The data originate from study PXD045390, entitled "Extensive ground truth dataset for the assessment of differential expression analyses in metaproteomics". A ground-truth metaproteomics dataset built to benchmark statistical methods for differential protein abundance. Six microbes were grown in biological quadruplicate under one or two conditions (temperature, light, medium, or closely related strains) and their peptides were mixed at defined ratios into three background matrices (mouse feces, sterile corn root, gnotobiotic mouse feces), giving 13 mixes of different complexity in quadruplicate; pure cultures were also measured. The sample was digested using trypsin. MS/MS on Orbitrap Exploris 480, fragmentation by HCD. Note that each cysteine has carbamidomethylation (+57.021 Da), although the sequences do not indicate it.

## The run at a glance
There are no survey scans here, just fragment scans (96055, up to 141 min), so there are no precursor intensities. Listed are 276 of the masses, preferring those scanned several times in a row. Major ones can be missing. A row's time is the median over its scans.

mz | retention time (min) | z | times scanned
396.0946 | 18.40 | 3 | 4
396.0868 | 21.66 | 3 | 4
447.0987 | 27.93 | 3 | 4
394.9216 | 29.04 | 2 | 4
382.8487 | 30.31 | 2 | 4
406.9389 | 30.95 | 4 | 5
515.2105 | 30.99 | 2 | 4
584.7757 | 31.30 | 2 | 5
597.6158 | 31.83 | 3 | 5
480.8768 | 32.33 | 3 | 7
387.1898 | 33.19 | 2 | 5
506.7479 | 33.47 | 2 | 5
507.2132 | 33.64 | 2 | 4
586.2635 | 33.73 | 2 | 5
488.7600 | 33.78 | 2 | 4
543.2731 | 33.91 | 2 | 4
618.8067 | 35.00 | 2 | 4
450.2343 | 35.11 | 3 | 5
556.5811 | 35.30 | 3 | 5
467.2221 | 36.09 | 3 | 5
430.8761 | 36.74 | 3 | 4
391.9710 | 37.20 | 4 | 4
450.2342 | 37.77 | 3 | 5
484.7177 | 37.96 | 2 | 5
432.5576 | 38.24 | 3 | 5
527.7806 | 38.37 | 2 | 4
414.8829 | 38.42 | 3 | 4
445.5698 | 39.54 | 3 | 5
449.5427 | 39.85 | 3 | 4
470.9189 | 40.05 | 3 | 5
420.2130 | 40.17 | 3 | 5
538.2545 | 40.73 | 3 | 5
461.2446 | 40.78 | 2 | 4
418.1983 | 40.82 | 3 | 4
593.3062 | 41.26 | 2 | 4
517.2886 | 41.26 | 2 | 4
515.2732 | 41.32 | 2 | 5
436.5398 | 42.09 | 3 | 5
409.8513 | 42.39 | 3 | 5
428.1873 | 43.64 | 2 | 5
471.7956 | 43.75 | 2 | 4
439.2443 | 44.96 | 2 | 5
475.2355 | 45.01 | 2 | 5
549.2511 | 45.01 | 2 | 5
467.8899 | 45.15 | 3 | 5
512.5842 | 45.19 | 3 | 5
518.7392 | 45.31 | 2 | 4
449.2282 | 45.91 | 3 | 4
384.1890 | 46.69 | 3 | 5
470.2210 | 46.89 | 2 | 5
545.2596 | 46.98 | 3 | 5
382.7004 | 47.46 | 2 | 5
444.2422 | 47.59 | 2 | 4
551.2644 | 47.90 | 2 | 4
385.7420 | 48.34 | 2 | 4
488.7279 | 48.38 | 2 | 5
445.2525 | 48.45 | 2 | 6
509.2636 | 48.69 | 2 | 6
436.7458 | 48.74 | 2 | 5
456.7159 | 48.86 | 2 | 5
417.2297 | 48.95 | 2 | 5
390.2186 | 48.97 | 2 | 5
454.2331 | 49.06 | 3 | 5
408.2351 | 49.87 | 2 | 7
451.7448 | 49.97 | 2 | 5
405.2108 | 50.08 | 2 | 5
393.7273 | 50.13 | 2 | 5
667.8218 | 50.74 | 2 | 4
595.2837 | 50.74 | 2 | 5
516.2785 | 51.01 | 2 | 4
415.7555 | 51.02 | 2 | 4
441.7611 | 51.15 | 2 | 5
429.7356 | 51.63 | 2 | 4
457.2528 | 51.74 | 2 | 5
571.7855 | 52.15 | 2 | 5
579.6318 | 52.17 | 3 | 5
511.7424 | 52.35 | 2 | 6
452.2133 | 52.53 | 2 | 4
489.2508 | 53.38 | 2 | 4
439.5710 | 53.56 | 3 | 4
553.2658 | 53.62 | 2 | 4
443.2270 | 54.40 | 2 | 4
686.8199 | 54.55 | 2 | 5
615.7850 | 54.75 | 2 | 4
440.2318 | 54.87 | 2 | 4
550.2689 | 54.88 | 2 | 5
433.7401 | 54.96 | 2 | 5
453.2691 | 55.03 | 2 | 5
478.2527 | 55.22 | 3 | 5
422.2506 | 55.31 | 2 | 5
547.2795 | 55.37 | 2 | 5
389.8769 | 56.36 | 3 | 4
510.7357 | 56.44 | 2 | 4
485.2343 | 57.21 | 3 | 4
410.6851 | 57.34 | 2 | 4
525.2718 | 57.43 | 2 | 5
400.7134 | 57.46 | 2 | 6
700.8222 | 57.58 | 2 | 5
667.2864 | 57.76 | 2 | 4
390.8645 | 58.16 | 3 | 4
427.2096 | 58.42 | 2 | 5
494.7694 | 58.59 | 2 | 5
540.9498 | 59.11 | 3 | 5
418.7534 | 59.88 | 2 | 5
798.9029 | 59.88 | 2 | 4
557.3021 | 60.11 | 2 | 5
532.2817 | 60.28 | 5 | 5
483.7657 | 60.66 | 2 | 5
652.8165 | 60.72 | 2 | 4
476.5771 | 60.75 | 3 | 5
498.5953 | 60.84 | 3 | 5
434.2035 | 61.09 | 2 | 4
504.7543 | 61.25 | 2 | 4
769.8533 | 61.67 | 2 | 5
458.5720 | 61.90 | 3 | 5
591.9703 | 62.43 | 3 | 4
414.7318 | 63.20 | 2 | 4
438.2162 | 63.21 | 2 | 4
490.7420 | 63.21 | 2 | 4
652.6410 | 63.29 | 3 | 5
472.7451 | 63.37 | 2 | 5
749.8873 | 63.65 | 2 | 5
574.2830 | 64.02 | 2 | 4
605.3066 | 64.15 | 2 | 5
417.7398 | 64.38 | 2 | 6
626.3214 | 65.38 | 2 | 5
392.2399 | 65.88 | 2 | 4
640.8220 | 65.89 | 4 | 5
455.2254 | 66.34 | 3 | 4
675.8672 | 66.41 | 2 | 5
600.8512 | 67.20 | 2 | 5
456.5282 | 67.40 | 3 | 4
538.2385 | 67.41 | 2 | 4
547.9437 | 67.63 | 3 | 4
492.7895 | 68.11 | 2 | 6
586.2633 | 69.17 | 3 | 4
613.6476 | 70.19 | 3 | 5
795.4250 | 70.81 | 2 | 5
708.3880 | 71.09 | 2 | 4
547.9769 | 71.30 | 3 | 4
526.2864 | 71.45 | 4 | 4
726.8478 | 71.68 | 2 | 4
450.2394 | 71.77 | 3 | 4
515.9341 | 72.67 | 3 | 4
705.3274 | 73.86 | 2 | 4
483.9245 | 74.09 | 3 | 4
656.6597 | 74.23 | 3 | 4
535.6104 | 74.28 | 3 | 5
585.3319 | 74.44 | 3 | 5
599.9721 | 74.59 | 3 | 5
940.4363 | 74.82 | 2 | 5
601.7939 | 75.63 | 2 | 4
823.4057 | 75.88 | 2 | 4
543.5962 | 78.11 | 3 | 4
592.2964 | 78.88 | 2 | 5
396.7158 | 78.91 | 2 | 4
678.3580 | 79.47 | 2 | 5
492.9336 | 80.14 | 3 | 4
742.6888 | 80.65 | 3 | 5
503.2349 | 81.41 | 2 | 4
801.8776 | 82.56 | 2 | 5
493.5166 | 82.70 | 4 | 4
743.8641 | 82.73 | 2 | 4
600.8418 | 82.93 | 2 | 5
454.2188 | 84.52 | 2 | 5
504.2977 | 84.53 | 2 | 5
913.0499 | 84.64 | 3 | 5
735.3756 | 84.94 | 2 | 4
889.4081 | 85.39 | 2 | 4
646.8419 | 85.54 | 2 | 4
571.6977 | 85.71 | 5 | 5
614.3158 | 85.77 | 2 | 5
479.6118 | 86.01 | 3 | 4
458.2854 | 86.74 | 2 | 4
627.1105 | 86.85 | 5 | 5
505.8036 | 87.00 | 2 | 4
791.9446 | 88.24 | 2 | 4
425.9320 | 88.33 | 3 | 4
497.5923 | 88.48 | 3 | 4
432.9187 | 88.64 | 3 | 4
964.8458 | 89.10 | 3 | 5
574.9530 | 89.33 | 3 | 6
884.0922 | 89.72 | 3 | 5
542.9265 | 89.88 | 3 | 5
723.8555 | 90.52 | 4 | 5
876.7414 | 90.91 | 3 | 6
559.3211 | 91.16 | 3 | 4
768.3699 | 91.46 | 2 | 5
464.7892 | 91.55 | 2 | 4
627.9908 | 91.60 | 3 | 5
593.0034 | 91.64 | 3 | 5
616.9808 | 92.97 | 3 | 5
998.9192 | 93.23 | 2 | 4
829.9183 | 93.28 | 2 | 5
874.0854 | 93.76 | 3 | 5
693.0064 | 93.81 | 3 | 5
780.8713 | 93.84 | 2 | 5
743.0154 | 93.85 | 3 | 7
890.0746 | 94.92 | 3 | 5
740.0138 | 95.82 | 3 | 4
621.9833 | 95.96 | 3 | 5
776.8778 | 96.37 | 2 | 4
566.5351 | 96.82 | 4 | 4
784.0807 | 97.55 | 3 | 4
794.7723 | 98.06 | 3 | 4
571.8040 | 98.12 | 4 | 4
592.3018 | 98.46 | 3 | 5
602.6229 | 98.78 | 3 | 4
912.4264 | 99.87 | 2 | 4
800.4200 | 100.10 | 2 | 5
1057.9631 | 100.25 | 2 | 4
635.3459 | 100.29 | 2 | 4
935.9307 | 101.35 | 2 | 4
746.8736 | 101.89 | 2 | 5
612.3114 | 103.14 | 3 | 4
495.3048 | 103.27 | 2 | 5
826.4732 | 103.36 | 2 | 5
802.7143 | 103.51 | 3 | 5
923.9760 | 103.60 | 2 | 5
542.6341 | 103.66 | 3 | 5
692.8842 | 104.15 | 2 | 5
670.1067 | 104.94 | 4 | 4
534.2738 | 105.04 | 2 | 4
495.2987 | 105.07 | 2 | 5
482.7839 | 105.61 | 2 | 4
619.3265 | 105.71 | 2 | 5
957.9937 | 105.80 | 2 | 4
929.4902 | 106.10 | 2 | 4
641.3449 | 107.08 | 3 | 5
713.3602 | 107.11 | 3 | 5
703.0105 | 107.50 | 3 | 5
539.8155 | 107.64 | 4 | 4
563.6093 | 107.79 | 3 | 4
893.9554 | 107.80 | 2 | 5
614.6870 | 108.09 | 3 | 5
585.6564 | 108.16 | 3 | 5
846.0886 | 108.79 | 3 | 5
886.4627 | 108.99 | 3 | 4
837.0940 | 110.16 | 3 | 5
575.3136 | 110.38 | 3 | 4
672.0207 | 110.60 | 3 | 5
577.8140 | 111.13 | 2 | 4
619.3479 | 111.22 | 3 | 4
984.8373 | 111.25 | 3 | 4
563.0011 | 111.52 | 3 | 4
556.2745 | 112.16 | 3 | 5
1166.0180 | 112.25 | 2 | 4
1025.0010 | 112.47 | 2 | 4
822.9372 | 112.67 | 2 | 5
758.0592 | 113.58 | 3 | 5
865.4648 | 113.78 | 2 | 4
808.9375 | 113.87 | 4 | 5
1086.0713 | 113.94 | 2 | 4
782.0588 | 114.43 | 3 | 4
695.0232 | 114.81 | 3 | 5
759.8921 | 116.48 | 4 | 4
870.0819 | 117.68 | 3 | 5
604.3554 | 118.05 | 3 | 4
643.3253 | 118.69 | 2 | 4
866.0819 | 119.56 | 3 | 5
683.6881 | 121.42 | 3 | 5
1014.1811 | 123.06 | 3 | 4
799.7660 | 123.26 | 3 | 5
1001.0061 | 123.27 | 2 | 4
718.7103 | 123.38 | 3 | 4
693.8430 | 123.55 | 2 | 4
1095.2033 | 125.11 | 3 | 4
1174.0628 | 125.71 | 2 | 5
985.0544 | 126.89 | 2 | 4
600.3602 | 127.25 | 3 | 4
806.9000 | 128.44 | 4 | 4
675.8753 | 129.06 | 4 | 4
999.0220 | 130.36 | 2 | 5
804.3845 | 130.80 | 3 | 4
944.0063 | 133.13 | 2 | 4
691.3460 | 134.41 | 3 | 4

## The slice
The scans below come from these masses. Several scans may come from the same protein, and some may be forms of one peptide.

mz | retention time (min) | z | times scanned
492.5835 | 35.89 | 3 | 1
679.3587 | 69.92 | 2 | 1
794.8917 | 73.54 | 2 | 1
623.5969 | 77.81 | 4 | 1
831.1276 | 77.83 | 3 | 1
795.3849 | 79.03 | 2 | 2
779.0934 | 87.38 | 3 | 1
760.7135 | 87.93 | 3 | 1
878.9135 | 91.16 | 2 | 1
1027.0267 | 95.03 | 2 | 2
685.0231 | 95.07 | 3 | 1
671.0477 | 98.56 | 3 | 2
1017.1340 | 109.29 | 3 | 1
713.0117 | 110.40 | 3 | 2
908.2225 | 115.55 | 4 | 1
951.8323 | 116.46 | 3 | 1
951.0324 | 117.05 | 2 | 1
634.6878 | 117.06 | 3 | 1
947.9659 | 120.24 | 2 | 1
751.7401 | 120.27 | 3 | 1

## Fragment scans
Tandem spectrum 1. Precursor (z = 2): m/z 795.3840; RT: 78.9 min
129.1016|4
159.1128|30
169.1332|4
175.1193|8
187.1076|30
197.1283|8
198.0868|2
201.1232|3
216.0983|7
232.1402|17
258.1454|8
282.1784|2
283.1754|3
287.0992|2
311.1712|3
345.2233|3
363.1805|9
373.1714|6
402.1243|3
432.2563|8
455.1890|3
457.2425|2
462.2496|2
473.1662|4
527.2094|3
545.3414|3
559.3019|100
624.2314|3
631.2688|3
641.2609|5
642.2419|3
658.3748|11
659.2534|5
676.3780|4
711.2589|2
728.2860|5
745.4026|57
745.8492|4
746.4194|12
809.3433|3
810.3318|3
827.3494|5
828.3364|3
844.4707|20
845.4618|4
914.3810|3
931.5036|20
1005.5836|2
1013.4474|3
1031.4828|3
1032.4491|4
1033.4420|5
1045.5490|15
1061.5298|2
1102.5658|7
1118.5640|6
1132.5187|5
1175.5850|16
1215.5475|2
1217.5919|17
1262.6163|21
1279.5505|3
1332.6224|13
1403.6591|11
Peak assignments: 175.1193 y1+; 232.1402 y2+; 363.1805 y3+; 462.2496 y4+; 559.3019 y5+; 658.3748 y6+; 745.4026 y7+; 844.4707 y8+; 931.5036 y9+; 1045.5490 y10+; 1102.5658 y11+; 1217.5919 y12+; 1332.6224 y13+; 1403.6591 y14+; 187.1076 b2+; 258.1454 b3+; 373.1714 b4+; 527.2094 b6-H2O+; 642.2419 b7-NH3+; 728.2860 b8-H2O+; 827.3494 b9-H2O+; 828.3364 b9-NH3+; 914.3810 b10-H2O+; 1013.4474 b11-H2O+; 159.1128 a2+; 169.1332 int. VP-CO; 197.1283 int. VP; 287.0992 int. N[Deamidated]GN; 402.1243 int. DN[Deamidated]GN
Proposed peptide: SVADN[Deamidated]GNSVSVPVMGR, probability 99%

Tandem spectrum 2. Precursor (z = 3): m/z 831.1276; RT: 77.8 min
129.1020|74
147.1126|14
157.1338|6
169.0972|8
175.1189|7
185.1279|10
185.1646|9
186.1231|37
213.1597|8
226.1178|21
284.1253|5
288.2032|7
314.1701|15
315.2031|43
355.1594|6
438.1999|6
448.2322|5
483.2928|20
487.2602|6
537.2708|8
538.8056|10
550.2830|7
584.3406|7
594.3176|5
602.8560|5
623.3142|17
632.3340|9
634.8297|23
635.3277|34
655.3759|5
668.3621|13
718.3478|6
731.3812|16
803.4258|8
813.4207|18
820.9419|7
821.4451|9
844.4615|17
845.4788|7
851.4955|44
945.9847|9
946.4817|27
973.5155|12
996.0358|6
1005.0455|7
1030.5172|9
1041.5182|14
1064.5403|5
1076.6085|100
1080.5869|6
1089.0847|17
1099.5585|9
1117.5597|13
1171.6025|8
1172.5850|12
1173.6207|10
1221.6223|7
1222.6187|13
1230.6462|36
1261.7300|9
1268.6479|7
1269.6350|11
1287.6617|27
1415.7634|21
Peak assignments: 147.1126 y1+; 315.2031 y3+; 483.2928 y5+; 584.3406 y6+; 655.3759 y7+; 851.4955 y9+; 1076.6085 y11+; 538.8056 y11++; 602.8560 y12++; 1261.7300 y13+; 448.2322 b4+; 731.3812 b7+; 844.4615 b8+; 973.5155 b9+; 487.2602 b9++; 1030.5172 b10+; 1117.5597 b11+; 1230.6462 b12+; 1287.6617 b13+; 1415.7634 b14+; 820.9419 b16++; 1005.0455 b20++; 1089.0847 b22++; 129.1020 y1-H2O+; 1099.5585 b11-H2O+; 550.2830 b11-H2O++; 635.3277 b13-H2O++; 996.0358 b20-H2O++; 1080.5869 b22-NH3++; 169.0972 int. PA; 185.1646 int. VI-CO; 186.1231 int. GK; 213.1597 int. VI; 226.1178 int. PQ; 821.4451 b16++ M+1
Proposed peptide: RGFSPSVIEGSLGKPQPVATPAPAK, probability 95%

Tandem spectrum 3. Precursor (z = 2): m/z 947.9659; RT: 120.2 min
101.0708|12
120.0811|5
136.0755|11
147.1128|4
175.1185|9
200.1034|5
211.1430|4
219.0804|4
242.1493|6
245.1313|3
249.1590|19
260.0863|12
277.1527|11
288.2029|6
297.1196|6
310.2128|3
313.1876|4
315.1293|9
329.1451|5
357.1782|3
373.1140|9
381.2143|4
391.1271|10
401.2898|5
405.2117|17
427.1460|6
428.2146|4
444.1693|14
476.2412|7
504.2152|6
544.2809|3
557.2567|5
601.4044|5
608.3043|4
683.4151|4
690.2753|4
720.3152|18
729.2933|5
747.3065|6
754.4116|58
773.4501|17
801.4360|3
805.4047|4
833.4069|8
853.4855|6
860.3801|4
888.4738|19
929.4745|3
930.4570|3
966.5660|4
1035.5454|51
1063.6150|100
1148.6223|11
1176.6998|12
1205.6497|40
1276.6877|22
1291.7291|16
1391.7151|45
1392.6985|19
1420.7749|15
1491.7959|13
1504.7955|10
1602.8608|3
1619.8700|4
Peak assignments: 175.1185 y1+; 288.2029 y2+; 401.2898 y3+; 601.4044 y5+; 773.4501 y7+; 888.4738 y8+; 1035.5454 y9+; 1148.6223 y10+; 1205.6497 y11+; 1276.6877 y12+; 1391.7151 y13+; 1504.7955 y14+; 260.0863 b3+; 391.1271 b4+; 504.2152 b5+; 690.2753 b7+; 860.3801 b9+; 373.1140 b4-H2O+; 242.1493 int. AGI; 357.1782 int. IDAG; 120.0811 immonium F
Proposed peptide: GDSMIDAGIFDGDTVIIR, probability 99%
Another precursor seems to contribute: YIQAEDIPLVPLYYAK (2+), giving 147.1128 y1+; 277.1527 b2+; 381.2143 y3+; 405.2117 b3+; 720.3152 b6+; 754.4116 y6+; 833.4069 b7+; 853.4855 y7+; 930.4570 b8+; 966.5660 y8+; 1063.6150 y9+; 1176.6998 y10+; 1291.7291 y11+; 1420.7749 y12+; 1619.8700 y14+

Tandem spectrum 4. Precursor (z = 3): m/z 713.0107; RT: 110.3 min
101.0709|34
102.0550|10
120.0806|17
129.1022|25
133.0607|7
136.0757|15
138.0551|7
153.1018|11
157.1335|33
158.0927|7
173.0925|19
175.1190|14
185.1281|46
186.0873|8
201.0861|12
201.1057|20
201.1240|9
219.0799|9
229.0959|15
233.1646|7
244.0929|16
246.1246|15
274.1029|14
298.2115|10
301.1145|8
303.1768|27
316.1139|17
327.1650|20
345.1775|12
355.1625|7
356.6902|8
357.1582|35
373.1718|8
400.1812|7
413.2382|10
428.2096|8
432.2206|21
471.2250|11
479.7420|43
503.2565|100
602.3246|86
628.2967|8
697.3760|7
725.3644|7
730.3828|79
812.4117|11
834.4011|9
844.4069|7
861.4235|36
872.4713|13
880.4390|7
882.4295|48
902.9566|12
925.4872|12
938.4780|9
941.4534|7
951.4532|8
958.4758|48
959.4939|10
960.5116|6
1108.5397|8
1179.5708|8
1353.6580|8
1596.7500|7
Peak assignments: 882.4295 y16++; 274.1029 b3+; 373.1718 b4+; 129.1022 y1-H2O+; 201.1240 y4-NH3++; 951.4532 y18-H2O++; 355.1625 b4-H2O+; 102.0550 a1+; 345.1775 a4+; 120.0806 immonium F
Proposed peptide: ESGVPPSFDEMKDALDLASK isolated at M+1, probability 55%

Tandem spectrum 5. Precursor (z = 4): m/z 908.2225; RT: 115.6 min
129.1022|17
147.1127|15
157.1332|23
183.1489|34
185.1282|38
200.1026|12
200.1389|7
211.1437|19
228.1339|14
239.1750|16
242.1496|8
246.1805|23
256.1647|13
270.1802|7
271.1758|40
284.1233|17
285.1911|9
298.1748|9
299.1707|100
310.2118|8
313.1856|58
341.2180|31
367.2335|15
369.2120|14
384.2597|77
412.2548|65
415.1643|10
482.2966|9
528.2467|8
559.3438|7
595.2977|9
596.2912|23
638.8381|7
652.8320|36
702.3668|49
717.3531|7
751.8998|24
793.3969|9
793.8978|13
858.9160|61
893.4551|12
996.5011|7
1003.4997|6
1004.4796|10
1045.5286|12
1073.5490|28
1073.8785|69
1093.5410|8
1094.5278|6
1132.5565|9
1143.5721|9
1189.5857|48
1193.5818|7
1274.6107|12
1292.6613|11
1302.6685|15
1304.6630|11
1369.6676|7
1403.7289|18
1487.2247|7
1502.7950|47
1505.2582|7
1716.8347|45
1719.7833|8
Peak assignments: 147.1127 y1+; 246.1805 y2+; 559.3438 y5+; 1045.5286 y9+; 1132.5565 y10+; 1189.5857 y11+; 595.2977 y11++; 1302.6685 y12+; 717.3531 y13++; 1716.8347 y16+; 858.9160 y16++; 1003.4997 y28+++; 1073.5490 y30+++; 185.1282 b2+; 256.1647 b3+; 313.1856 b4+; 412.2548 b5+; 129.1022 y1-H2O+; 793.3969 b16-NH3++; 157.1332 a2+; 285.1911 a4+; 384.2597 a5+; 200.1026 int. AAG; 228.1339 int. AGV; 284.1233 int. PAD; 298.1748 int. PIS; 299.1707 int. AAGV; 310.2118 int. VPI; 367.2335 int. GVPI; 369.2120 int. PISA; 415.1643 int. PADM; 482.2966 int. PISAI; 528.2467 int. PADML; 793.8978 b16-NH3++ M+1; 1073.8785 y30+++ M+1
Proposed peptide: IAAGVPISAIQNNTHDIVVPADMLGSGEHYALEVK, probability 90%

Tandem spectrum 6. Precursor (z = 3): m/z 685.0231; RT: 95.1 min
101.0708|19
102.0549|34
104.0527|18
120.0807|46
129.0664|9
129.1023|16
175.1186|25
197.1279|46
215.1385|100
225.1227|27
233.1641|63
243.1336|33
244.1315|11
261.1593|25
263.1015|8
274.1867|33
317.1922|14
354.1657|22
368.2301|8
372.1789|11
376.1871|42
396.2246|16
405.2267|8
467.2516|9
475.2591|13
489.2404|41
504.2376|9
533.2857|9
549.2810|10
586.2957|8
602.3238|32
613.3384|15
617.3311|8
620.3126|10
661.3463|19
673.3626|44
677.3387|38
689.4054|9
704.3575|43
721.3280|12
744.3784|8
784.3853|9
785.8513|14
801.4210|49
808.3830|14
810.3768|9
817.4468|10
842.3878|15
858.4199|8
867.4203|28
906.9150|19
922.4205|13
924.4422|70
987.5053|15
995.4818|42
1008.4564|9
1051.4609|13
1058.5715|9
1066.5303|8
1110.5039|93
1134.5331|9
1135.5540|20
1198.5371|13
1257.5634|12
Peak assignments: 175.1186 y1+; 317.1922 y3+; 489.2404 y5+; 602.3238 y6+; 673.3626 y7+; 801.4210 y8+; 396.2246 b5+; 1066.5303 b12+; 784.3853 y8-NH3+; 475.2591 b6-H2O+; 1135.5540 b13-H2O+; 368.2301 a5+; 101.0708 immonium Q
Proposed peptide: GPLGAPVTACAASVQAIGDAAR, probability 90%
Another precursor seems to contribute: LFDAGYSLDDVR (2+), giving 261.1593 b2+; 274.1867 y2+; 376.1871 b3+; 504.2376 y4+; 704.3575 y6+; 867.4203 b8+; 924.4422 y8+; 995.4818 y9+; 1110.5039 y10+; 1257.5634 y11+

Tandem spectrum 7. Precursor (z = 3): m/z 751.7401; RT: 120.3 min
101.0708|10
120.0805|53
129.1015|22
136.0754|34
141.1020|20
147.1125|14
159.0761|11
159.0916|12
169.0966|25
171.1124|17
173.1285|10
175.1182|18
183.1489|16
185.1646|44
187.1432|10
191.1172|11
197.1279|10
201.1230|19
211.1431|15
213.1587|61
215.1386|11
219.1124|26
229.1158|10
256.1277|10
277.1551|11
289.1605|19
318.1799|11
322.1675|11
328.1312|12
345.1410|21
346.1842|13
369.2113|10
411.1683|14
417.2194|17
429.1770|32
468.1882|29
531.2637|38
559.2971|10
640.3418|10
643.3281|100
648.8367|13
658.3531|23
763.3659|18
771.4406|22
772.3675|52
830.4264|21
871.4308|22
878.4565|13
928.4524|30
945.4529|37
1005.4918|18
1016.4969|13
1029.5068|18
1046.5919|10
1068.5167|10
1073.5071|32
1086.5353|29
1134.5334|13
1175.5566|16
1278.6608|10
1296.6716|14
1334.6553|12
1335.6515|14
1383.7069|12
Peak assignments: 175.1182 y1+; 289.1605 y2+; 643.3281 y5+; 322.1675 y5++; 772.3675 y6+; 871.4308 y7+; 928.4524 y8+; 1029.5068 y9+; 1086.5353 y10+; 1296.6716 y12+; 648.8367 y12++; 1383.7069 y13+; 213.1587 b2+; 658.3531 b7+; 771.4406 b8+; 1068.5167 y10-H2O+; 1278.6608 y12-H2O+; 640.3418 b7-H2O+; 185.1646 a2+; 141.1020 int. PA-CO; 159.0761 int. TG; 169.0966 int. PA; 171.1124 int. GL; 173.1285 int. VT-CO; 183.1489 int. PL-CO; 201.1230 int. VT; 211.1431 int. PL; 229.1158 int. VE; 369.2113 int. PLGT; 159.0916 immonium W
Proposed peptide: IVVTGMGLVSPLGTGVEPAWNR, probability 99%

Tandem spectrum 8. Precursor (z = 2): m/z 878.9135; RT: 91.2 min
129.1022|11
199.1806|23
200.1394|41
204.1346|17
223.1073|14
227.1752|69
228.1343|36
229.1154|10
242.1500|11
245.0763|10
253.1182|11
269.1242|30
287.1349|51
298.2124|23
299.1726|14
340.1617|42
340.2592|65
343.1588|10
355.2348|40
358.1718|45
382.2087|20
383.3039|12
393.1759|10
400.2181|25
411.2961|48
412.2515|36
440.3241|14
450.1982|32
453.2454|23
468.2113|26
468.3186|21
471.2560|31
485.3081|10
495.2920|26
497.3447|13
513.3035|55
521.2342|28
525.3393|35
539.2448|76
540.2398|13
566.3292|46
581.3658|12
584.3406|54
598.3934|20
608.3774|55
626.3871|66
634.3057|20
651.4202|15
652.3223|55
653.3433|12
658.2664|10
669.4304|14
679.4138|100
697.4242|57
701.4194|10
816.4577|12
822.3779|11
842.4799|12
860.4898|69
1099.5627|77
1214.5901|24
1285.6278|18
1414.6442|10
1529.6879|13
Peak assignments: 204.1346 y2+; 701.4194 y7+; 1099.5627 y11+; 1214.5901 y12+; 1285.6278 y13+; 1529.6879 y15+; 228.1343 b2+; 343.1588 b3+; 658.2664 b6+; 129.1022 y1-H2O+; 513.3035 y5-H2O+; 626.3871 y6-H2O+; 400.2181 y8-NH3++; 634.3057 y13-H2O++; 200.1394 a2+
Proposed peptide: NLDEADPDADGIDIVGK, probability 99%

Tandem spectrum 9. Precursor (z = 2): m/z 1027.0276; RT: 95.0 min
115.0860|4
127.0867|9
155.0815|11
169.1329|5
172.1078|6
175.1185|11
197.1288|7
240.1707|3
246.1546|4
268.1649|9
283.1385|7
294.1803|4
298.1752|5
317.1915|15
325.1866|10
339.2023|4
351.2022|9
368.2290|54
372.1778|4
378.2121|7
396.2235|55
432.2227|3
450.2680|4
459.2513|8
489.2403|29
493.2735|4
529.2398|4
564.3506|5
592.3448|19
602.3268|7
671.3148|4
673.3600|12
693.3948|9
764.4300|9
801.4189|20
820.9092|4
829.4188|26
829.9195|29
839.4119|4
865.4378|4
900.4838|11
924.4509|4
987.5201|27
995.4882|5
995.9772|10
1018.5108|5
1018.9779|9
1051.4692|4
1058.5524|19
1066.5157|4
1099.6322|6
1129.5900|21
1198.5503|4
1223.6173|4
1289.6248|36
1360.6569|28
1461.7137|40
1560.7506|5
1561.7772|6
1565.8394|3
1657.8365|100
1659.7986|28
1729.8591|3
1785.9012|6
Same neutral mass as scan 6, at another charge and at about the same time. Shared peaks include that scan's b5+, b12+, y1+, y3+, y5+, y6+, y7+ and y8+.
Peak assignments: 175.1185 y1+; 246.1546 y2+; 317.1915 y3+; 432.2227 y4+; 489.2403 y5+; 602.3268 y6+; 673.3600 y7+; 801.4189 y8+; 900.4838 y9+; 987.5201 y10+; 1058.5524 y11+; 1129.5900 y12+; 1289.6248 y13+; 1360.6569 y14+; 1461.7137 y15+; 1560.7506 y16+; 1657.8365 y17+; 829.4188 y17++; 1785.9012 y19+; 155.0815 b2+; 268.1649 b3+; 325.1866 b4+; 396.2235 b5+; 493.2735 b6+; 592.3448 b7+; 693.3948 b8+; 764.4300 b9+; 924.4509 b10+; 995.4882 b11+; 1066.5157 b12+; 820.9092 y17-NH3++; 378.2121 b5-H2O+; 127.0867 a2+; 240.1707 a3+; 368.2290 a5+; 564.3506 a7+; 1018.5108 p-NH3++; 169.1329 int. PV-CO; 197.1288 int. PV; 298.1752 int. PVT; 339.2023 int. PLGA; 529.2398 int. PVTAC; 829.9195 y17++ M+1
Proposed peptide: GPLGAPVTACAASVQAIGDAAR, probability 99%

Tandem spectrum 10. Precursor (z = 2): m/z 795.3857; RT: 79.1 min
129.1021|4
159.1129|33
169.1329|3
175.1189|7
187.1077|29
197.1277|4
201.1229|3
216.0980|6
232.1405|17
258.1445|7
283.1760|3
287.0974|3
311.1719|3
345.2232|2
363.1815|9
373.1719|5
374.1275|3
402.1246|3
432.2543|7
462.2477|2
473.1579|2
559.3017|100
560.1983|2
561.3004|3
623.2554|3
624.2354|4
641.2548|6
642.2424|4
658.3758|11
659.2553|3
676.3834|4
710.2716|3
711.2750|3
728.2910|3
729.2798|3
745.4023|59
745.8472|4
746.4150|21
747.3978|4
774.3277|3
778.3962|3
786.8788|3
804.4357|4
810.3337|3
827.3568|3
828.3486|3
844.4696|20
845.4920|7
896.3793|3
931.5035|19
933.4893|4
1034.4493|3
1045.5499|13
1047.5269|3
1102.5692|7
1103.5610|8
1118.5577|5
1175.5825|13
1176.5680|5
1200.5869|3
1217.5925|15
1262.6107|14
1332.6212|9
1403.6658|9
Same precursor as scan 1 and at about the same time. Shared peaks include that scan's y7+, y8+, y9+, y10+, y11+, y12+, y13+ and y14+.
Peak assignments: 175.1189 y1+; 232.1405 y2+; 363.1815 y3+; 462.2477 y4+; 559.3017 y5+; 658.3758 y6+; 745.4023 y7+; 844.4696 y8+; 931.5035 y9+; 1045.5499 y10+; 1102.5692 y11+; 1217.5925 y12+; 1332.6212 y13+; 1403.6658 y14+; 187.1077 b2+; 258.1445 b3+; 373.1719 b4+; 641.2548 b7-H2O+; 642.2424 b7-NH3+; 728.2910 b8-H2O+; 827.3568 b9-H2O+; 159.1129 a2+; 169.1329 int. VP-CO; 197.1277 int. VP; 287.0974 int. N[Deamidated]GN; 374.1275 int. N[Deamidated]GNS; 402.1246 int. DN[Deamidated]GN
Proposed peptide: SVADN[Deamidated]GNSVSVPVMGR, probability 98%

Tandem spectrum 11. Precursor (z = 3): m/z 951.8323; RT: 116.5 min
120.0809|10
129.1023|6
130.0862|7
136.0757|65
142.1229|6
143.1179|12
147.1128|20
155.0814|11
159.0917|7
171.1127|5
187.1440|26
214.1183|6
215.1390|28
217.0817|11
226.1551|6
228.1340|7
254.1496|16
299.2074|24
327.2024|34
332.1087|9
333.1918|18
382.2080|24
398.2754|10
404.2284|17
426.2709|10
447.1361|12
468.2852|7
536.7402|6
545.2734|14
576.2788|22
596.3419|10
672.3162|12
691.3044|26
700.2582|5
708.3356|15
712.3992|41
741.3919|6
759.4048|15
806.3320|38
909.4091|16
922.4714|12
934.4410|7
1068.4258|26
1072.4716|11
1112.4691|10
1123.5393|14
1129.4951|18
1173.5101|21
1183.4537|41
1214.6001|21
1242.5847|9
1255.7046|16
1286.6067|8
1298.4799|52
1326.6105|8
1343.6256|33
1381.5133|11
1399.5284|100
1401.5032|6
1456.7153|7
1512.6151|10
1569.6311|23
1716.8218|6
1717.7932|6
Peak assignments: 147.1128 y1+; 712.3992 y6+; 1255.7046 y11+; 759.4048 y13++; 1214.6001 y23++; 214.1183 b3+; 327.2024 b4+; 426.2709 b5+; 130.0862 y1-NH3+; 129.1023 a2+; 299.2074 a4+; 398.2754 a5+; 228.1340 int. GGI; 254.1496 int. VPG; 120.0809 immonium F; 136.0757 immonium Y
Proposed peptide: VGGIVPGIAEDAEAGFDPGLYIPPKDQK, probability 90%
Another precursor seems to contribute: ITPGVQYYSNYGITDDDFDDGDAWK (3+), giving 215.1390 b2+; 333.1918 y2+; 404.2284 y3+; 468.2852 b5+; 576.2788 y5+; 596.3419 b6+; 691.3044 y6+; 806.3320 y7+; 922.4714 b8+; 1068.4258 y9+; 1123.5393 b10+; 1183.4537 y10+; 1286.6067 b11+; 1298.4799 y11+; 1343.6256 b12+; 1399.5284 y12+; 1456.7153 b13+; 1512.6151 y13+; 1569.6311 y14+

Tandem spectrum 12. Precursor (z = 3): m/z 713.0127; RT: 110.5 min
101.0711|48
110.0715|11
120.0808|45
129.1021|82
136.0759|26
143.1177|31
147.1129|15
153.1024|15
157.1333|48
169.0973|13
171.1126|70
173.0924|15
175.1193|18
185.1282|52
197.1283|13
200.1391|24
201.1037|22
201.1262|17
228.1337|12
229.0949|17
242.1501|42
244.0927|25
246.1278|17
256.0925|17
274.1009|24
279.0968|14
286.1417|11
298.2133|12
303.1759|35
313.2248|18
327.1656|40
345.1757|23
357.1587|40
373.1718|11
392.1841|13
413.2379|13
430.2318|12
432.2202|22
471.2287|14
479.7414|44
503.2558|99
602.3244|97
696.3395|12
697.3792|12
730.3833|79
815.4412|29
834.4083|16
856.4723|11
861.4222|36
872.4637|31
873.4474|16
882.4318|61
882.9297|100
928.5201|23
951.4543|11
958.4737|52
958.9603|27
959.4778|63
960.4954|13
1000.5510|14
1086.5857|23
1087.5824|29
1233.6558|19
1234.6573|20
Peak assignments: 147.1129 y1+; 882.4318 y16++; 274.1009 b3+; 373.1718 b4+; 129.1021 y1-H2O+; 201.1262 y4-NH3++; 951.4543 y18-H2O++; 256.0925 b3-H2O+; 345.1757 a4+; 120.0808 immonium F; 882.9297 y16++ M+1
Proposed peptide: ESGVPPSFDEMKDALDLASK isolated at M+1, probability 60%

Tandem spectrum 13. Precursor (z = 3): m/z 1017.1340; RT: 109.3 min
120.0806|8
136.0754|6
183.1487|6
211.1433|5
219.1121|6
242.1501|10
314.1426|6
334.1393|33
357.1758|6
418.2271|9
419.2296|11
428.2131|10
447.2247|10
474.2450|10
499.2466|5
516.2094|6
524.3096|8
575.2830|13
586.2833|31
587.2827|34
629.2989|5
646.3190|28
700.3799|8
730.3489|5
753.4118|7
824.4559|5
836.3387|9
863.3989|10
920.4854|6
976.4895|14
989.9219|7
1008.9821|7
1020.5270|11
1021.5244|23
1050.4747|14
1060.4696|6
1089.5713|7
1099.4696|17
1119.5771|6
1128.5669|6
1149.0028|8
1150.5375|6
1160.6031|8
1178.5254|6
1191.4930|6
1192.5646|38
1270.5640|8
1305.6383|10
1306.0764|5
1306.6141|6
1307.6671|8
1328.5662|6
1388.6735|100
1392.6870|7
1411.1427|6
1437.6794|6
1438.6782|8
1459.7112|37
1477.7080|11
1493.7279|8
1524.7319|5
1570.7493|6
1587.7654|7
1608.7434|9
Peak assignments: 474.2450 y5+; 1060.4696 y11+; 1191.4930 y12+; 1328.5662 y13+; 1099.4696 y22++; 1149.0028 y23++; 753.4118 b8+; 136.0754 immonium Y
Proposed peptide: GATPLAELVGYGTAADAYHMTSGPEDGNGAR, probability 60%
Another precursor seems to contribute: AGGQIMGDWAQGEFALAGQK (2+), giving 920.4854 y9+; 1119.5771 y11+; 1477.7080 y14+; 1608.7434 y15+

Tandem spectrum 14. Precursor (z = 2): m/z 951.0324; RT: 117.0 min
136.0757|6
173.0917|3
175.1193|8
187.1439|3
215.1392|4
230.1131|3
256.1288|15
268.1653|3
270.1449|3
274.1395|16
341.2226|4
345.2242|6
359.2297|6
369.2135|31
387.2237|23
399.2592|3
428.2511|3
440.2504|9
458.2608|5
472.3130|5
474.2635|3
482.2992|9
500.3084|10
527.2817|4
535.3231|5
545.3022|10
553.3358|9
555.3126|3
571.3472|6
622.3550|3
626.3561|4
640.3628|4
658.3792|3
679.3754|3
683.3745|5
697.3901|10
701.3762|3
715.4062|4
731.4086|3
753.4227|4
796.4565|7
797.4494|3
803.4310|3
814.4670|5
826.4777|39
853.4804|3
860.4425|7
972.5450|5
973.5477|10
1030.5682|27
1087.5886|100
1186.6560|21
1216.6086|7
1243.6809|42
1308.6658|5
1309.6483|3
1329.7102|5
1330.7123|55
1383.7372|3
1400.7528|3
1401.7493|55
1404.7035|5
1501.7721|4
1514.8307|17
Peak assignments: 175.1193 y1+; 345.2242 y3+; 474.2635 y4+; 545.3022 y5+; 826.4777 y8+; 973.5477 y9+; 1030.5682 y10+; 1087.5886 y11+; 1186.6560 y12+; 1330.7123 y14+; 1401.7493 y15+; 701.3762 y15++; 1514.8307 y16+; 173.0917 b2+; 274.1395 b3+; 387.2237 b4+; 500.3084 b5+; 571.3472 b6+; 658.3792 b7+; 814.4670 b9+; 1383.7372 y15-H2O+; 256.1288 b3-H2O+; 369.2135 b4-H2O+; 482.2992 b5-H2O+; 553.3358 b6-H2O+; 640.3628 b7-H2O+; 697.3901 b8-H2O+; 796.4565 b9-H2O+; 853.4804 b10-H2O+; 359.2297 a4+; 472.3130 a5+; 187.1439 int. TI-CO; 215.1392 int. TI; 399.2592 int. ATII
Proposed peptide: TATIIASGVGGFPAIAEAVR, probability 99%

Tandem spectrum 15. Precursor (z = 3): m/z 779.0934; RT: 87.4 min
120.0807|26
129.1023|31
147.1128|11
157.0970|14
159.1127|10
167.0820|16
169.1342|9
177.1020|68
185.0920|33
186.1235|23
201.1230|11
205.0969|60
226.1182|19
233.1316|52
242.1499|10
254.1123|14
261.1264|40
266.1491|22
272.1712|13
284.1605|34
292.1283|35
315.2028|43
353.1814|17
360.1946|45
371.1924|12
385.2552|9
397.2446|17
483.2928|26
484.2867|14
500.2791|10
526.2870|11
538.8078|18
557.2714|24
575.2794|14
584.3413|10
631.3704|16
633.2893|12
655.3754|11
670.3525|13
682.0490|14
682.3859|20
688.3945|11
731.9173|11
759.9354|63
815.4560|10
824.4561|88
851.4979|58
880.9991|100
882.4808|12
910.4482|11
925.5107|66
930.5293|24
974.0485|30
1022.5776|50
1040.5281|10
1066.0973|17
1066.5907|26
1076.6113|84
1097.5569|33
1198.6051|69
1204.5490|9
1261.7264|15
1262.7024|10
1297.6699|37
Relative to scan 2, this peptide measures about 156.10 Da lighter. Shared peaks include that scan's y3+, y5+, y6+, y7+, y9+, y11+, y11++ and y13+. Shifted by that mass: that scan's b4+ to 292.1283 (b3+ here), b7+ to 575.2794 (b6+ here).
Peak assignments: 147.1128 y1+; 315.2028 y3+; 483.2928 y5+; 242.1499 y5++; 584.3413 y6+; 655.3754 y7+; 851.4979 y9+; 1076.6113 y11+; 538.8078 y11++; 1261.7264 y13+; 631.3704 y13++; 759.9354 y16++; 824.4561 y17++; 880.9991 y18++; 930.5293 y19++; 974.0485 y20++; 1022.5776 y21++; 682.0490 y21+++; 1066.0973 y22++; 205.0969 b2+; 292.1283 b3+; 575.2794 b6+; 129.1023 y1-H2O+; 201.1230 y2-NH3+; 284.1605 y6-NH3++; 815.4560 y17-H2O++; 557.2714 b6-H2O+; 670.3525 b7-H2O+; 177.1020 a2+; 157.0970 int. SP-CO; 167.0820 int. SP-H2O; 185.0920 int. SP; 186.1235 int. GK; 226.1182 int. PQ; 266.1491 int. PAP; 371.1924 int. SPSV; 397.2446 int. PSVI; 526.2870 int. PSVIE; 120.0807 immonium F; 682.3859 y21+++ M+1; 1066.5907 y22++ M+1
Proposed peptide: GFSPSVIEGSLGKPQPVATPAPAK, probability 85%; GFSPSVIEGSLGKPQPVTAPAPAK, probability 10%
More than one sequence is compatible with the scan.
Another precursor seems to contribute: M[Oxidation]IVTGDPSQIDLPR (2+), giving 261.1264 b2+; 272.1712 y2+; 360.1946 b3+; 385.2552 y3+; 500.2791 y4+; 633.2893 b6+; 925.5107 y8+; 1097.5569 y10+; 1198.6051 y11+; 1297.6699 y12+

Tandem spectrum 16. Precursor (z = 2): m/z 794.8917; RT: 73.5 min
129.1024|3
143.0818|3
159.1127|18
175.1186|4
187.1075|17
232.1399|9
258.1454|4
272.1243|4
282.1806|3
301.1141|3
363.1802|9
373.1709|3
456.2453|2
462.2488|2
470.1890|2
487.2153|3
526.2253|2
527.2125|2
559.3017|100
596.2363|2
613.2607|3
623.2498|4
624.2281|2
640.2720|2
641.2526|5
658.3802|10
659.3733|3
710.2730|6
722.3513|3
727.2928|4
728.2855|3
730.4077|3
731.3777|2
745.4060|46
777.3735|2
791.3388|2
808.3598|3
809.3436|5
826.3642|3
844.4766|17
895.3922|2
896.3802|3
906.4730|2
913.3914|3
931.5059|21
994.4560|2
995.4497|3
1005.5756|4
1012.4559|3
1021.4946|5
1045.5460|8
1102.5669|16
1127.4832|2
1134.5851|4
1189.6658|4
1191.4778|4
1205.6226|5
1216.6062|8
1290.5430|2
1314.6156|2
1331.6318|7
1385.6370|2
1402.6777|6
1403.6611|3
Against scan 1, the neutral mass is about 0.98 Da lighter. Shared peaks include scan 1's y3+, y4+, y5+, y7+, y8+, y9+, y10+ and y11+. Moved by the same mass: scan 1's y12+ to 1216.6062, y13+ to 1331.6318, y14+ to 1402.6777.
Peak assignments: 175.1186 y1+; 232.1399 y2+; 363.1802 y3+; 462.2488 y4+; 559.3017 y5+; 745.4060 y7+; 844.4766 y8+; 931.5059 y9+; 1045.5460 y10+; 1102.5669 y11+; 1216.6062 y12+; 1331.6318 y13+; 1402.6777 y14+; 187.1075 b2+; 258.1454 b3+; 373.1709 b4+; 487.2153 b5+; 1314.6156 y13-NH3+; 1385.6370 y14-NH3+; 470.1890 b5-NH3+; 526.2253 b6-H2O+; 527.2125 b6-NH3+; 640.2720 b7-H2O+; 641.2526 b7-NH3+; 727.2928 b8-H2O+; 728.2855 b8-NH3+; 826.3642 b9-H2O+; 913.3914 b10-H2O+; 159.1127 a2+; 301.1141 int. ADN
Proposed peptide: SVADNGNSVSVPVMGR, probability 99%

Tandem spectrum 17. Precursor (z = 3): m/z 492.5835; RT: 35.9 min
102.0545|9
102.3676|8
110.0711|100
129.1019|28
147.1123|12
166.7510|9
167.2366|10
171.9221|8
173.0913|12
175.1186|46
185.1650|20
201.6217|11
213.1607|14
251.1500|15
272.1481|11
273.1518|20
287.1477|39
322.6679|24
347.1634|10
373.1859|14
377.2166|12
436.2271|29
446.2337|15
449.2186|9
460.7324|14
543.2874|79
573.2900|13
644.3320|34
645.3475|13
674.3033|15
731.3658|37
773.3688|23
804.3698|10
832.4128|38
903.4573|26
Peak assignments: 175.1186 y1+; 347.1634 y3+; 446.2337 y4+; 543.2874 y5+; 272.1481 y5++; 731.3658 y7+; 903.4573 y9+; 251.1500 b2+; 436.2271 b4+; 573.2900 b5+; 287.1477 b5++; 644.3320 b6+; 322.6679 b6++; 373.1859 b7++; 832.4128 b8+; 173.0913 int. AT; 110.0711 immonium H
Proposed peptide: HLNAHATSTPVGDR, probability 99%

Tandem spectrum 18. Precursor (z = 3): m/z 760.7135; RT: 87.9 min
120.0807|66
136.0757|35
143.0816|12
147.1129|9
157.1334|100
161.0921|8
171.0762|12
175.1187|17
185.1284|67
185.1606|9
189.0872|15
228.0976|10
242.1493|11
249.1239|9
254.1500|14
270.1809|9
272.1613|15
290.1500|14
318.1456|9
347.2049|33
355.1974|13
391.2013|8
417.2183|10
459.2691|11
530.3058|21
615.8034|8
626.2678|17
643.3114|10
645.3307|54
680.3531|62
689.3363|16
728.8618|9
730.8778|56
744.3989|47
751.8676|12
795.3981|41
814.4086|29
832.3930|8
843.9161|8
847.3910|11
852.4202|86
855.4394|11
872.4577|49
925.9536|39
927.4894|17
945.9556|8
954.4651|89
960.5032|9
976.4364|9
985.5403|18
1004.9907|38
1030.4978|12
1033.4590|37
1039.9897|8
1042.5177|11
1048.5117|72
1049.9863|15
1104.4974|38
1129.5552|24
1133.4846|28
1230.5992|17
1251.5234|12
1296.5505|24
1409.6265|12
Peak assignments: 175.1187 y1+; 347.2049 y3+; 680.3531 y12++; 730.8778 y13++; 795.3981 y14++; 852.4202 y15++; 925.9536 y16++; 954.4651 y17++; 1004.9907 y18++; 1048.5117 y19++; 185.1284 b2+; 272.1613 b3+; 945.9556 y17-NH3++; 1039.9897 y19-NH3++; 254.1500 b3-H2O+; 355.1974 b4-H2O+; 157.1334 a2+; 161.0921 int. ST-CO; 171.0762 int. ST-H2O; 189.0872 int. ST; 120.0807 immonium F
Proposed peptide: ALSTGFNETPELASRPFDTAR, probability 99%
Another precursor seems to contribute: GRDIGSGPYDDYLQVDAAVNR (3+), giving 459.2691 y4+; 530.3058 y5+; 643.3114 b7+; 645.3307 y6+; 744.3989 y7+; 872.4577 y8+; 985.5403 y9+; 1133.4846 b11+; 1296.5505 b12+; 1409.6265 b13+

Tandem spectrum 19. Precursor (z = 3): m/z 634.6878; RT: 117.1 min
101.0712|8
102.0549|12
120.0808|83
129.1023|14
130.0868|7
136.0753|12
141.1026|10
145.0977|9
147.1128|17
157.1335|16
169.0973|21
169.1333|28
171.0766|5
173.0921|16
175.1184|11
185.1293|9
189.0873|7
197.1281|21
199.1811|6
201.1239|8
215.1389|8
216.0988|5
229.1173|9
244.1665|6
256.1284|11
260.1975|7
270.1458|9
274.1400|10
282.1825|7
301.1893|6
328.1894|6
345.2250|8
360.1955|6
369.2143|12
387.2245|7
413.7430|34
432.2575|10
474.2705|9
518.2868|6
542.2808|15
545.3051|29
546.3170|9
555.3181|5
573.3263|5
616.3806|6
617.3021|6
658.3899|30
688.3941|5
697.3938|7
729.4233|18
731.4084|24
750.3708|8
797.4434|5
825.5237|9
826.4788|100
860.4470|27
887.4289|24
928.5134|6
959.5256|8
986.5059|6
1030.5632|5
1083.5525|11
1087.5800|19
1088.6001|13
Peak assignments: 175.1184 y1+; 345.2250 y3+; 474.2705 y4+; 545.3051 y5+; 729.4233 y7+; 826.4788 y8+; 413.7430 y8++; 1030.5632 y10+; 1087.5800 y11+; 173.0921 b2+; 274.1400 b3+; 387.2245 b4+; 928.5134 b11+; 256.1284 b3-H2O+; 369.2143 b4-H2O+; 697.3938 b8-H2O+; 145.0977 a2+; 141.1026 int. PA-CO; 157.1335 int. IA-CO; 169.0973 int. PA; 185.1293 int. IA; 197.1281 int. TI-H2O; 215.1389 int. TI; 216.0988 int. ASG; 282.1825 int. PAI; 102.0549 immonium E; 120.0808 immonium F
Proposed peptide: TATIIASGVGGFPAIAEAVR isolated at M+1, probability 99%

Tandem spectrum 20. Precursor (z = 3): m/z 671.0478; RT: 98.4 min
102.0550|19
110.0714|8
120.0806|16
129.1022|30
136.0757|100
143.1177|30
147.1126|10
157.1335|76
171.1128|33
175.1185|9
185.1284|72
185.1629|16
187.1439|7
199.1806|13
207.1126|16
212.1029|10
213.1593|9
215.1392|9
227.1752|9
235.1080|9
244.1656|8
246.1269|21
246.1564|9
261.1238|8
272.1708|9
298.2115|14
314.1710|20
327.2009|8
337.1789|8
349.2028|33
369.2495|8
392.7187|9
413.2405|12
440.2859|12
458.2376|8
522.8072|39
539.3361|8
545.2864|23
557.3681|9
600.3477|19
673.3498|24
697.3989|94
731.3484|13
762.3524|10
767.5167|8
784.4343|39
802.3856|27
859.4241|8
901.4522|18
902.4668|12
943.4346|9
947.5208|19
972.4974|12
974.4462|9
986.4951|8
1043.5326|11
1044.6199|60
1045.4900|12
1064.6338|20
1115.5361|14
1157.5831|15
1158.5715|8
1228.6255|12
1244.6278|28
Peak assignments: 175.1185 y1+; 272.1708 y2+; 600.3477 y5+; 697.3989 y6+; 349.2028 y6++; 784.4343 y7+; 392.7187 y7++; 1244.6278 y11+; 185.1284 b2+; 314.1710 b3+; 413.2405 b4+; 1064.6338 b10+; 157.1335 a2+; 185.1629 int. VI-CO; 207.1126 int. AY-CO; 213.1593 int. VI; 235.1080 int. AY; 102.0550 immonium E; 136.0757 immonium Y
Proposed peptide: ALEVIKLPEAYSPSIQPR, probability 50%; AIEVIKLPEAYSPSIQPR, probability 50%
Mass alone cannot separate the I and L versions.
Another precursor seems to contribute: ALLAAVAADPLCR (2+), giving 298.2115 b3+; 369.2495 b4+; 440.2859 b5+; 545.2864 y4+; 731.3484 y6+; 802.3856 y7+; 901.4522 y8+; 972.4974 y9+; 1043.5326 y10+

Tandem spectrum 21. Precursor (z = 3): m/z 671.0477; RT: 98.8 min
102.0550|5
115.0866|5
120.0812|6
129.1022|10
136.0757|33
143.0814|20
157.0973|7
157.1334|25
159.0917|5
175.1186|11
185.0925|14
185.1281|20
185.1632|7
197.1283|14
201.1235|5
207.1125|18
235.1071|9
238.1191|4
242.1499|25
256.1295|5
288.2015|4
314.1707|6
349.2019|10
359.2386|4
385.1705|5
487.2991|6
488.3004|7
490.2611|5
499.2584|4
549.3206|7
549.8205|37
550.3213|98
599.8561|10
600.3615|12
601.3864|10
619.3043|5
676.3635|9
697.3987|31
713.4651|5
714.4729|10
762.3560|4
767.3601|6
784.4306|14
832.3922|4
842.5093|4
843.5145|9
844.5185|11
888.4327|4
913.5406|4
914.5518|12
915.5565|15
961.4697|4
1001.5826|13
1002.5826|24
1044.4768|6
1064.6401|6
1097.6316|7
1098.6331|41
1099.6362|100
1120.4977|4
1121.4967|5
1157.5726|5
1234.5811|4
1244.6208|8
Peak assignments: 175.1186 y1+; 697.3987 y6+; 349.2019 y6++; 784.4306 y7+; 1244.6208 y11+; 185.1281 b2+; 314.1707 b3+; 1064.6401 b10+; 488.3004 b9-H2O++; 157.1334 a2+; 102.0550 immonium E; 136.0757 immonium Y
Proposed peptide: ALEVIKLPEAYSPSIQPR, probability 45%; AIEVIKLPEAYSPSIQPR, probability 45%
Mass alone cannot separate the I and L versions.
Another precursor seems to contribute: AAVPSAELLQAIR (2+), giving 143.0814 b2+; 242.1499 b3+; 288.2015 y2+; 359.2386 y3+; 487.2991 y4+; 713.4651 y6+; 842.5093 y7+; 913.5406 y8+; 1097.6316 y10+

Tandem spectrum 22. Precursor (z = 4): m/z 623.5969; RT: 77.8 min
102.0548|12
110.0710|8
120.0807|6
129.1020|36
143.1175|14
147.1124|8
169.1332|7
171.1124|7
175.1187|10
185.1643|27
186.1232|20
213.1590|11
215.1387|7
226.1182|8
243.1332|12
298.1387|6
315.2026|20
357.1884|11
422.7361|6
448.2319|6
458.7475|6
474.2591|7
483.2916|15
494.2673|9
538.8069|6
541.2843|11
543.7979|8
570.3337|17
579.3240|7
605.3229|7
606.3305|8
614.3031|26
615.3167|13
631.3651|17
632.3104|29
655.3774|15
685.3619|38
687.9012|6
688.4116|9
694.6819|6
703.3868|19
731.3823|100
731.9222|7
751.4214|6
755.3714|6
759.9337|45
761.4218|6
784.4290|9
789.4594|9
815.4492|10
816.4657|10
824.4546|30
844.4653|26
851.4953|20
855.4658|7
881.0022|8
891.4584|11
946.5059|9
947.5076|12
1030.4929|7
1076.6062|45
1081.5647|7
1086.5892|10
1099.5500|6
Peak assignments: 147.1124 y1+; 315.2026 y3+; 483.2916 y5+; 655.3774 y7+; 851.4953 y9+; 1076.6062 y11+; 538.8069 y11++; 631.3651 y13++; 687.9012 y14++; 759.9337 y16++; 824.4546 y17++; 881.0022 y18++; 448.2319 b4+; 632.3104 b6+; 731.3823 b7+; 844.4653 b8+; 422.7361 b8++; 129.1020 y1-H2O+; 751.4214 y16-NH3++; 815.4492 y17-H2O++; 614.3031 b6-H2O+; 357.1884 b7-H2O++; 1099.5500 b11-H2O+; 703.3868 a7+; 816.4657 a8+; 143.1175 int. LG-CO; 171.1124 int. LG; 185.1643 int. VI-CO; 186.1232 int. GK; 213.1590 int. VI; 215.1387 int. IE-CO; 226.1182 int. PQ; 243.1332 int. IE; 102.0548 immonium E; 120.0807 immonium F
Proposed peptide: RGFSPSVIEGSLGKPQPVTAPAPAK, probability 45%; RGFSPSVIEGSLGKPQPVATPAPAK, probability 35%; RGFSPSVIEGSLGKPQPIASPAPAK, probability 5%
More than one sequence is compatible with the scan.
Another precursor seems to contribute: VPAAIHVTPEAVDGGPIAR (3+), giving 175.1187 y1+; 570.3337 y6+; 685.3619 y7+; 688.4116 b7+; 784.4290 y8+; 789.4594 b8+; 855.4658 y9+; 1081.5647 y11+; 1086.5892 b11+

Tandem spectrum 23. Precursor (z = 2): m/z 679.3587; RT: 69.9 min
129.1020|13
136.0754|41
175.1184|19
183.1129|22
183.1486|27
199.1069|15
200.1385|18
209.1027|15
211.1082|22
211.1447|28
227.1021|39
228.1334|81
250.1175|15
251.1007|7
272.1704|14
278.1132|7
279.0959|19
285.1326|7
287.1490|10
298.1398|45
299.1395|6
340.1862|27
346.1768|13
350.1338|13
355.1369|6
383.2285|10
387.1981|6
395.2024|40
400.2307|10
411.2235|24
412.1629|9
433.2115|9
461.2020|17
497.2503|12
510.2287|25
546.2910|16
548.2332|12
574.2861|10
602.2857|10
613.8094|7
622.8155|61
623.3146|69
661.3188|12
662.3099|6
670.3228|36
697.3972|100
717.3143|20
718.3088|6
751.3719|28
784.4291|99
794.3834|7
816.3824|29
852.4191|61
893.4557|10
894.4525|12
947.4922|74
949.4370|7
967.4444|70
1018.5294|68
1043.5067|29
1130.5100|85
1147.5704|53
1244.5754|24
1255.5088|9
Peak assignments: 175.1184 y1+; 272.1704 y2+; 400.2307 y3+; 697.3972 y6+; 784.4291 y7+; 947.4922 y8+; 1018.5294 y9+; 1147.5704 y10+; 622.8155 y11++; 211.1447 b2+; 340.1862 b3+; 411.2235 b4+; 574.2861 b5+; 661.3188 b6+; 613.8094 y11-H2O++; 183.1486 a2+; 383.2285 a4+; 546.2910 a5+; 298.1398 int. PEA; 461.2020 int. PEAY; 548.2332 int. PEAYS; 136.0754 immonium Y
Proposed peptide: LPEAYSPSIQPR, probability 99%
Another precursor seems to contribute: LNYDTQLDGYR (2+), giving 228.1334 b2+; 395.2024 y3+; 510.2287 y4+; 623.3146 y5+; 751.3719 y6+; 852.4191 y7+; 967.4444 y8+; 1130.5100 y9+

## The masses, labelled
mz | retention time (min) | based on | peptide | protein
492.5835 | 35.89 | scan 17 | HLNAHATSTPVGDR | fabF2
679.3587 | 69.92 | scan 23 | LPEAYSPSIQPR | lexA
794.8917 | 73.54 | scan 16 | SVADNGNSVSVPVMGR | lexA
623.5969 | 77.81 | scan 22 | RGFSPSVIEGSLGKPQPVTAPAPAK (only a guess) | -
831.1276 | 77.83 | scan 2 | RGFSPSVIEGSLGKPQPVATPAPAK | lexA
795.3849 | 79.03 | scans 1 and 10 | SVADN[Deamidated]GNSVSVPVMGR | lexA
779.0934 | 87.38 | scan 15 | GFSPSVIEGSLGKPQPVATPAPAK | lexA
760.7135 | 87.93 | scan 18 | ALSTGFNETPELASRPFDTAR | fabF2
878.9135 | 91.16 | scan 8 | NLDEADPDADGIDIVGK | fabF2
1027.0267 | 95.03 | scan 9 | GPLGAPVTACAASVQAIGDAAR | fabF2
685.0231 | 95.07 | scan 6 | GPLGAPVTACAASVQAIGDAAR | fabF2
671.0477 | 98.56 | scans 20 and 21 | ALEVIKLPEAYSPSIQPR (I or L uncertain) | lexA
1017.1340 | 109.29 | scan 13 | GATPLAELVGYGTAADAYHMTSGPEDGNGAR (uncertain) | fabF2, if the peptide is right
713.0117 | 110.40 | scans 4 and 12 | ESGVPPSFDEMKDALDLASK isolated at M+1 (uncertain) | lexA, if the peptide is right
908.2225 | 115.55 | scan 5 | IAAGVPISAIQNNTHDIVVPADMLGSGEHYALEVK | lexA
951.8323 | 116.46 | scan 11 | VGGIVPGIAEDAEAGFDPGLYIPPKDQK | fabF2
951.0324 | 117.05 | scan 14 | TATIIASGVGGFPAIAEAVR | fabF2
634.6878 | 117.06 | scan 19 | TATIIASGVGGFPAIAEAVR isolated at M+1 | fabF2
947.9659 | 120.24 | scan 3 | GDSMIDAGIFDGDTVIIR | lexA
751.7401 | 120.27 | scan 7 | IVVTGMGLVSPLGTGVEPAWNR | fabF2

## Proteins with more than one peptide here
- Scans 1, 2, 3, 5, 10, 15, 16, 20, 21 and 23: 7 peptides of LexA repressor (lexA, Q1MH39, Rhizobium johnstonii). These scans cover residues 63-174 of its 239 residues. Scans 4 and 12 may belong here too.
- Scans 6, 7, 8, 9, 11, 14, 17, 18 and 19: 7 peptides of 3-oxoacyl-[acyl-carrier-protein] synthase 2 (fabF2, Q1MGM0, Rhizobium johnstonii). These scans cover residues 4-25, 48-75, 108-127, 162-183, 215-235, 308-321 and 375-391 of its 421 residues. Scan 13 may belong here too.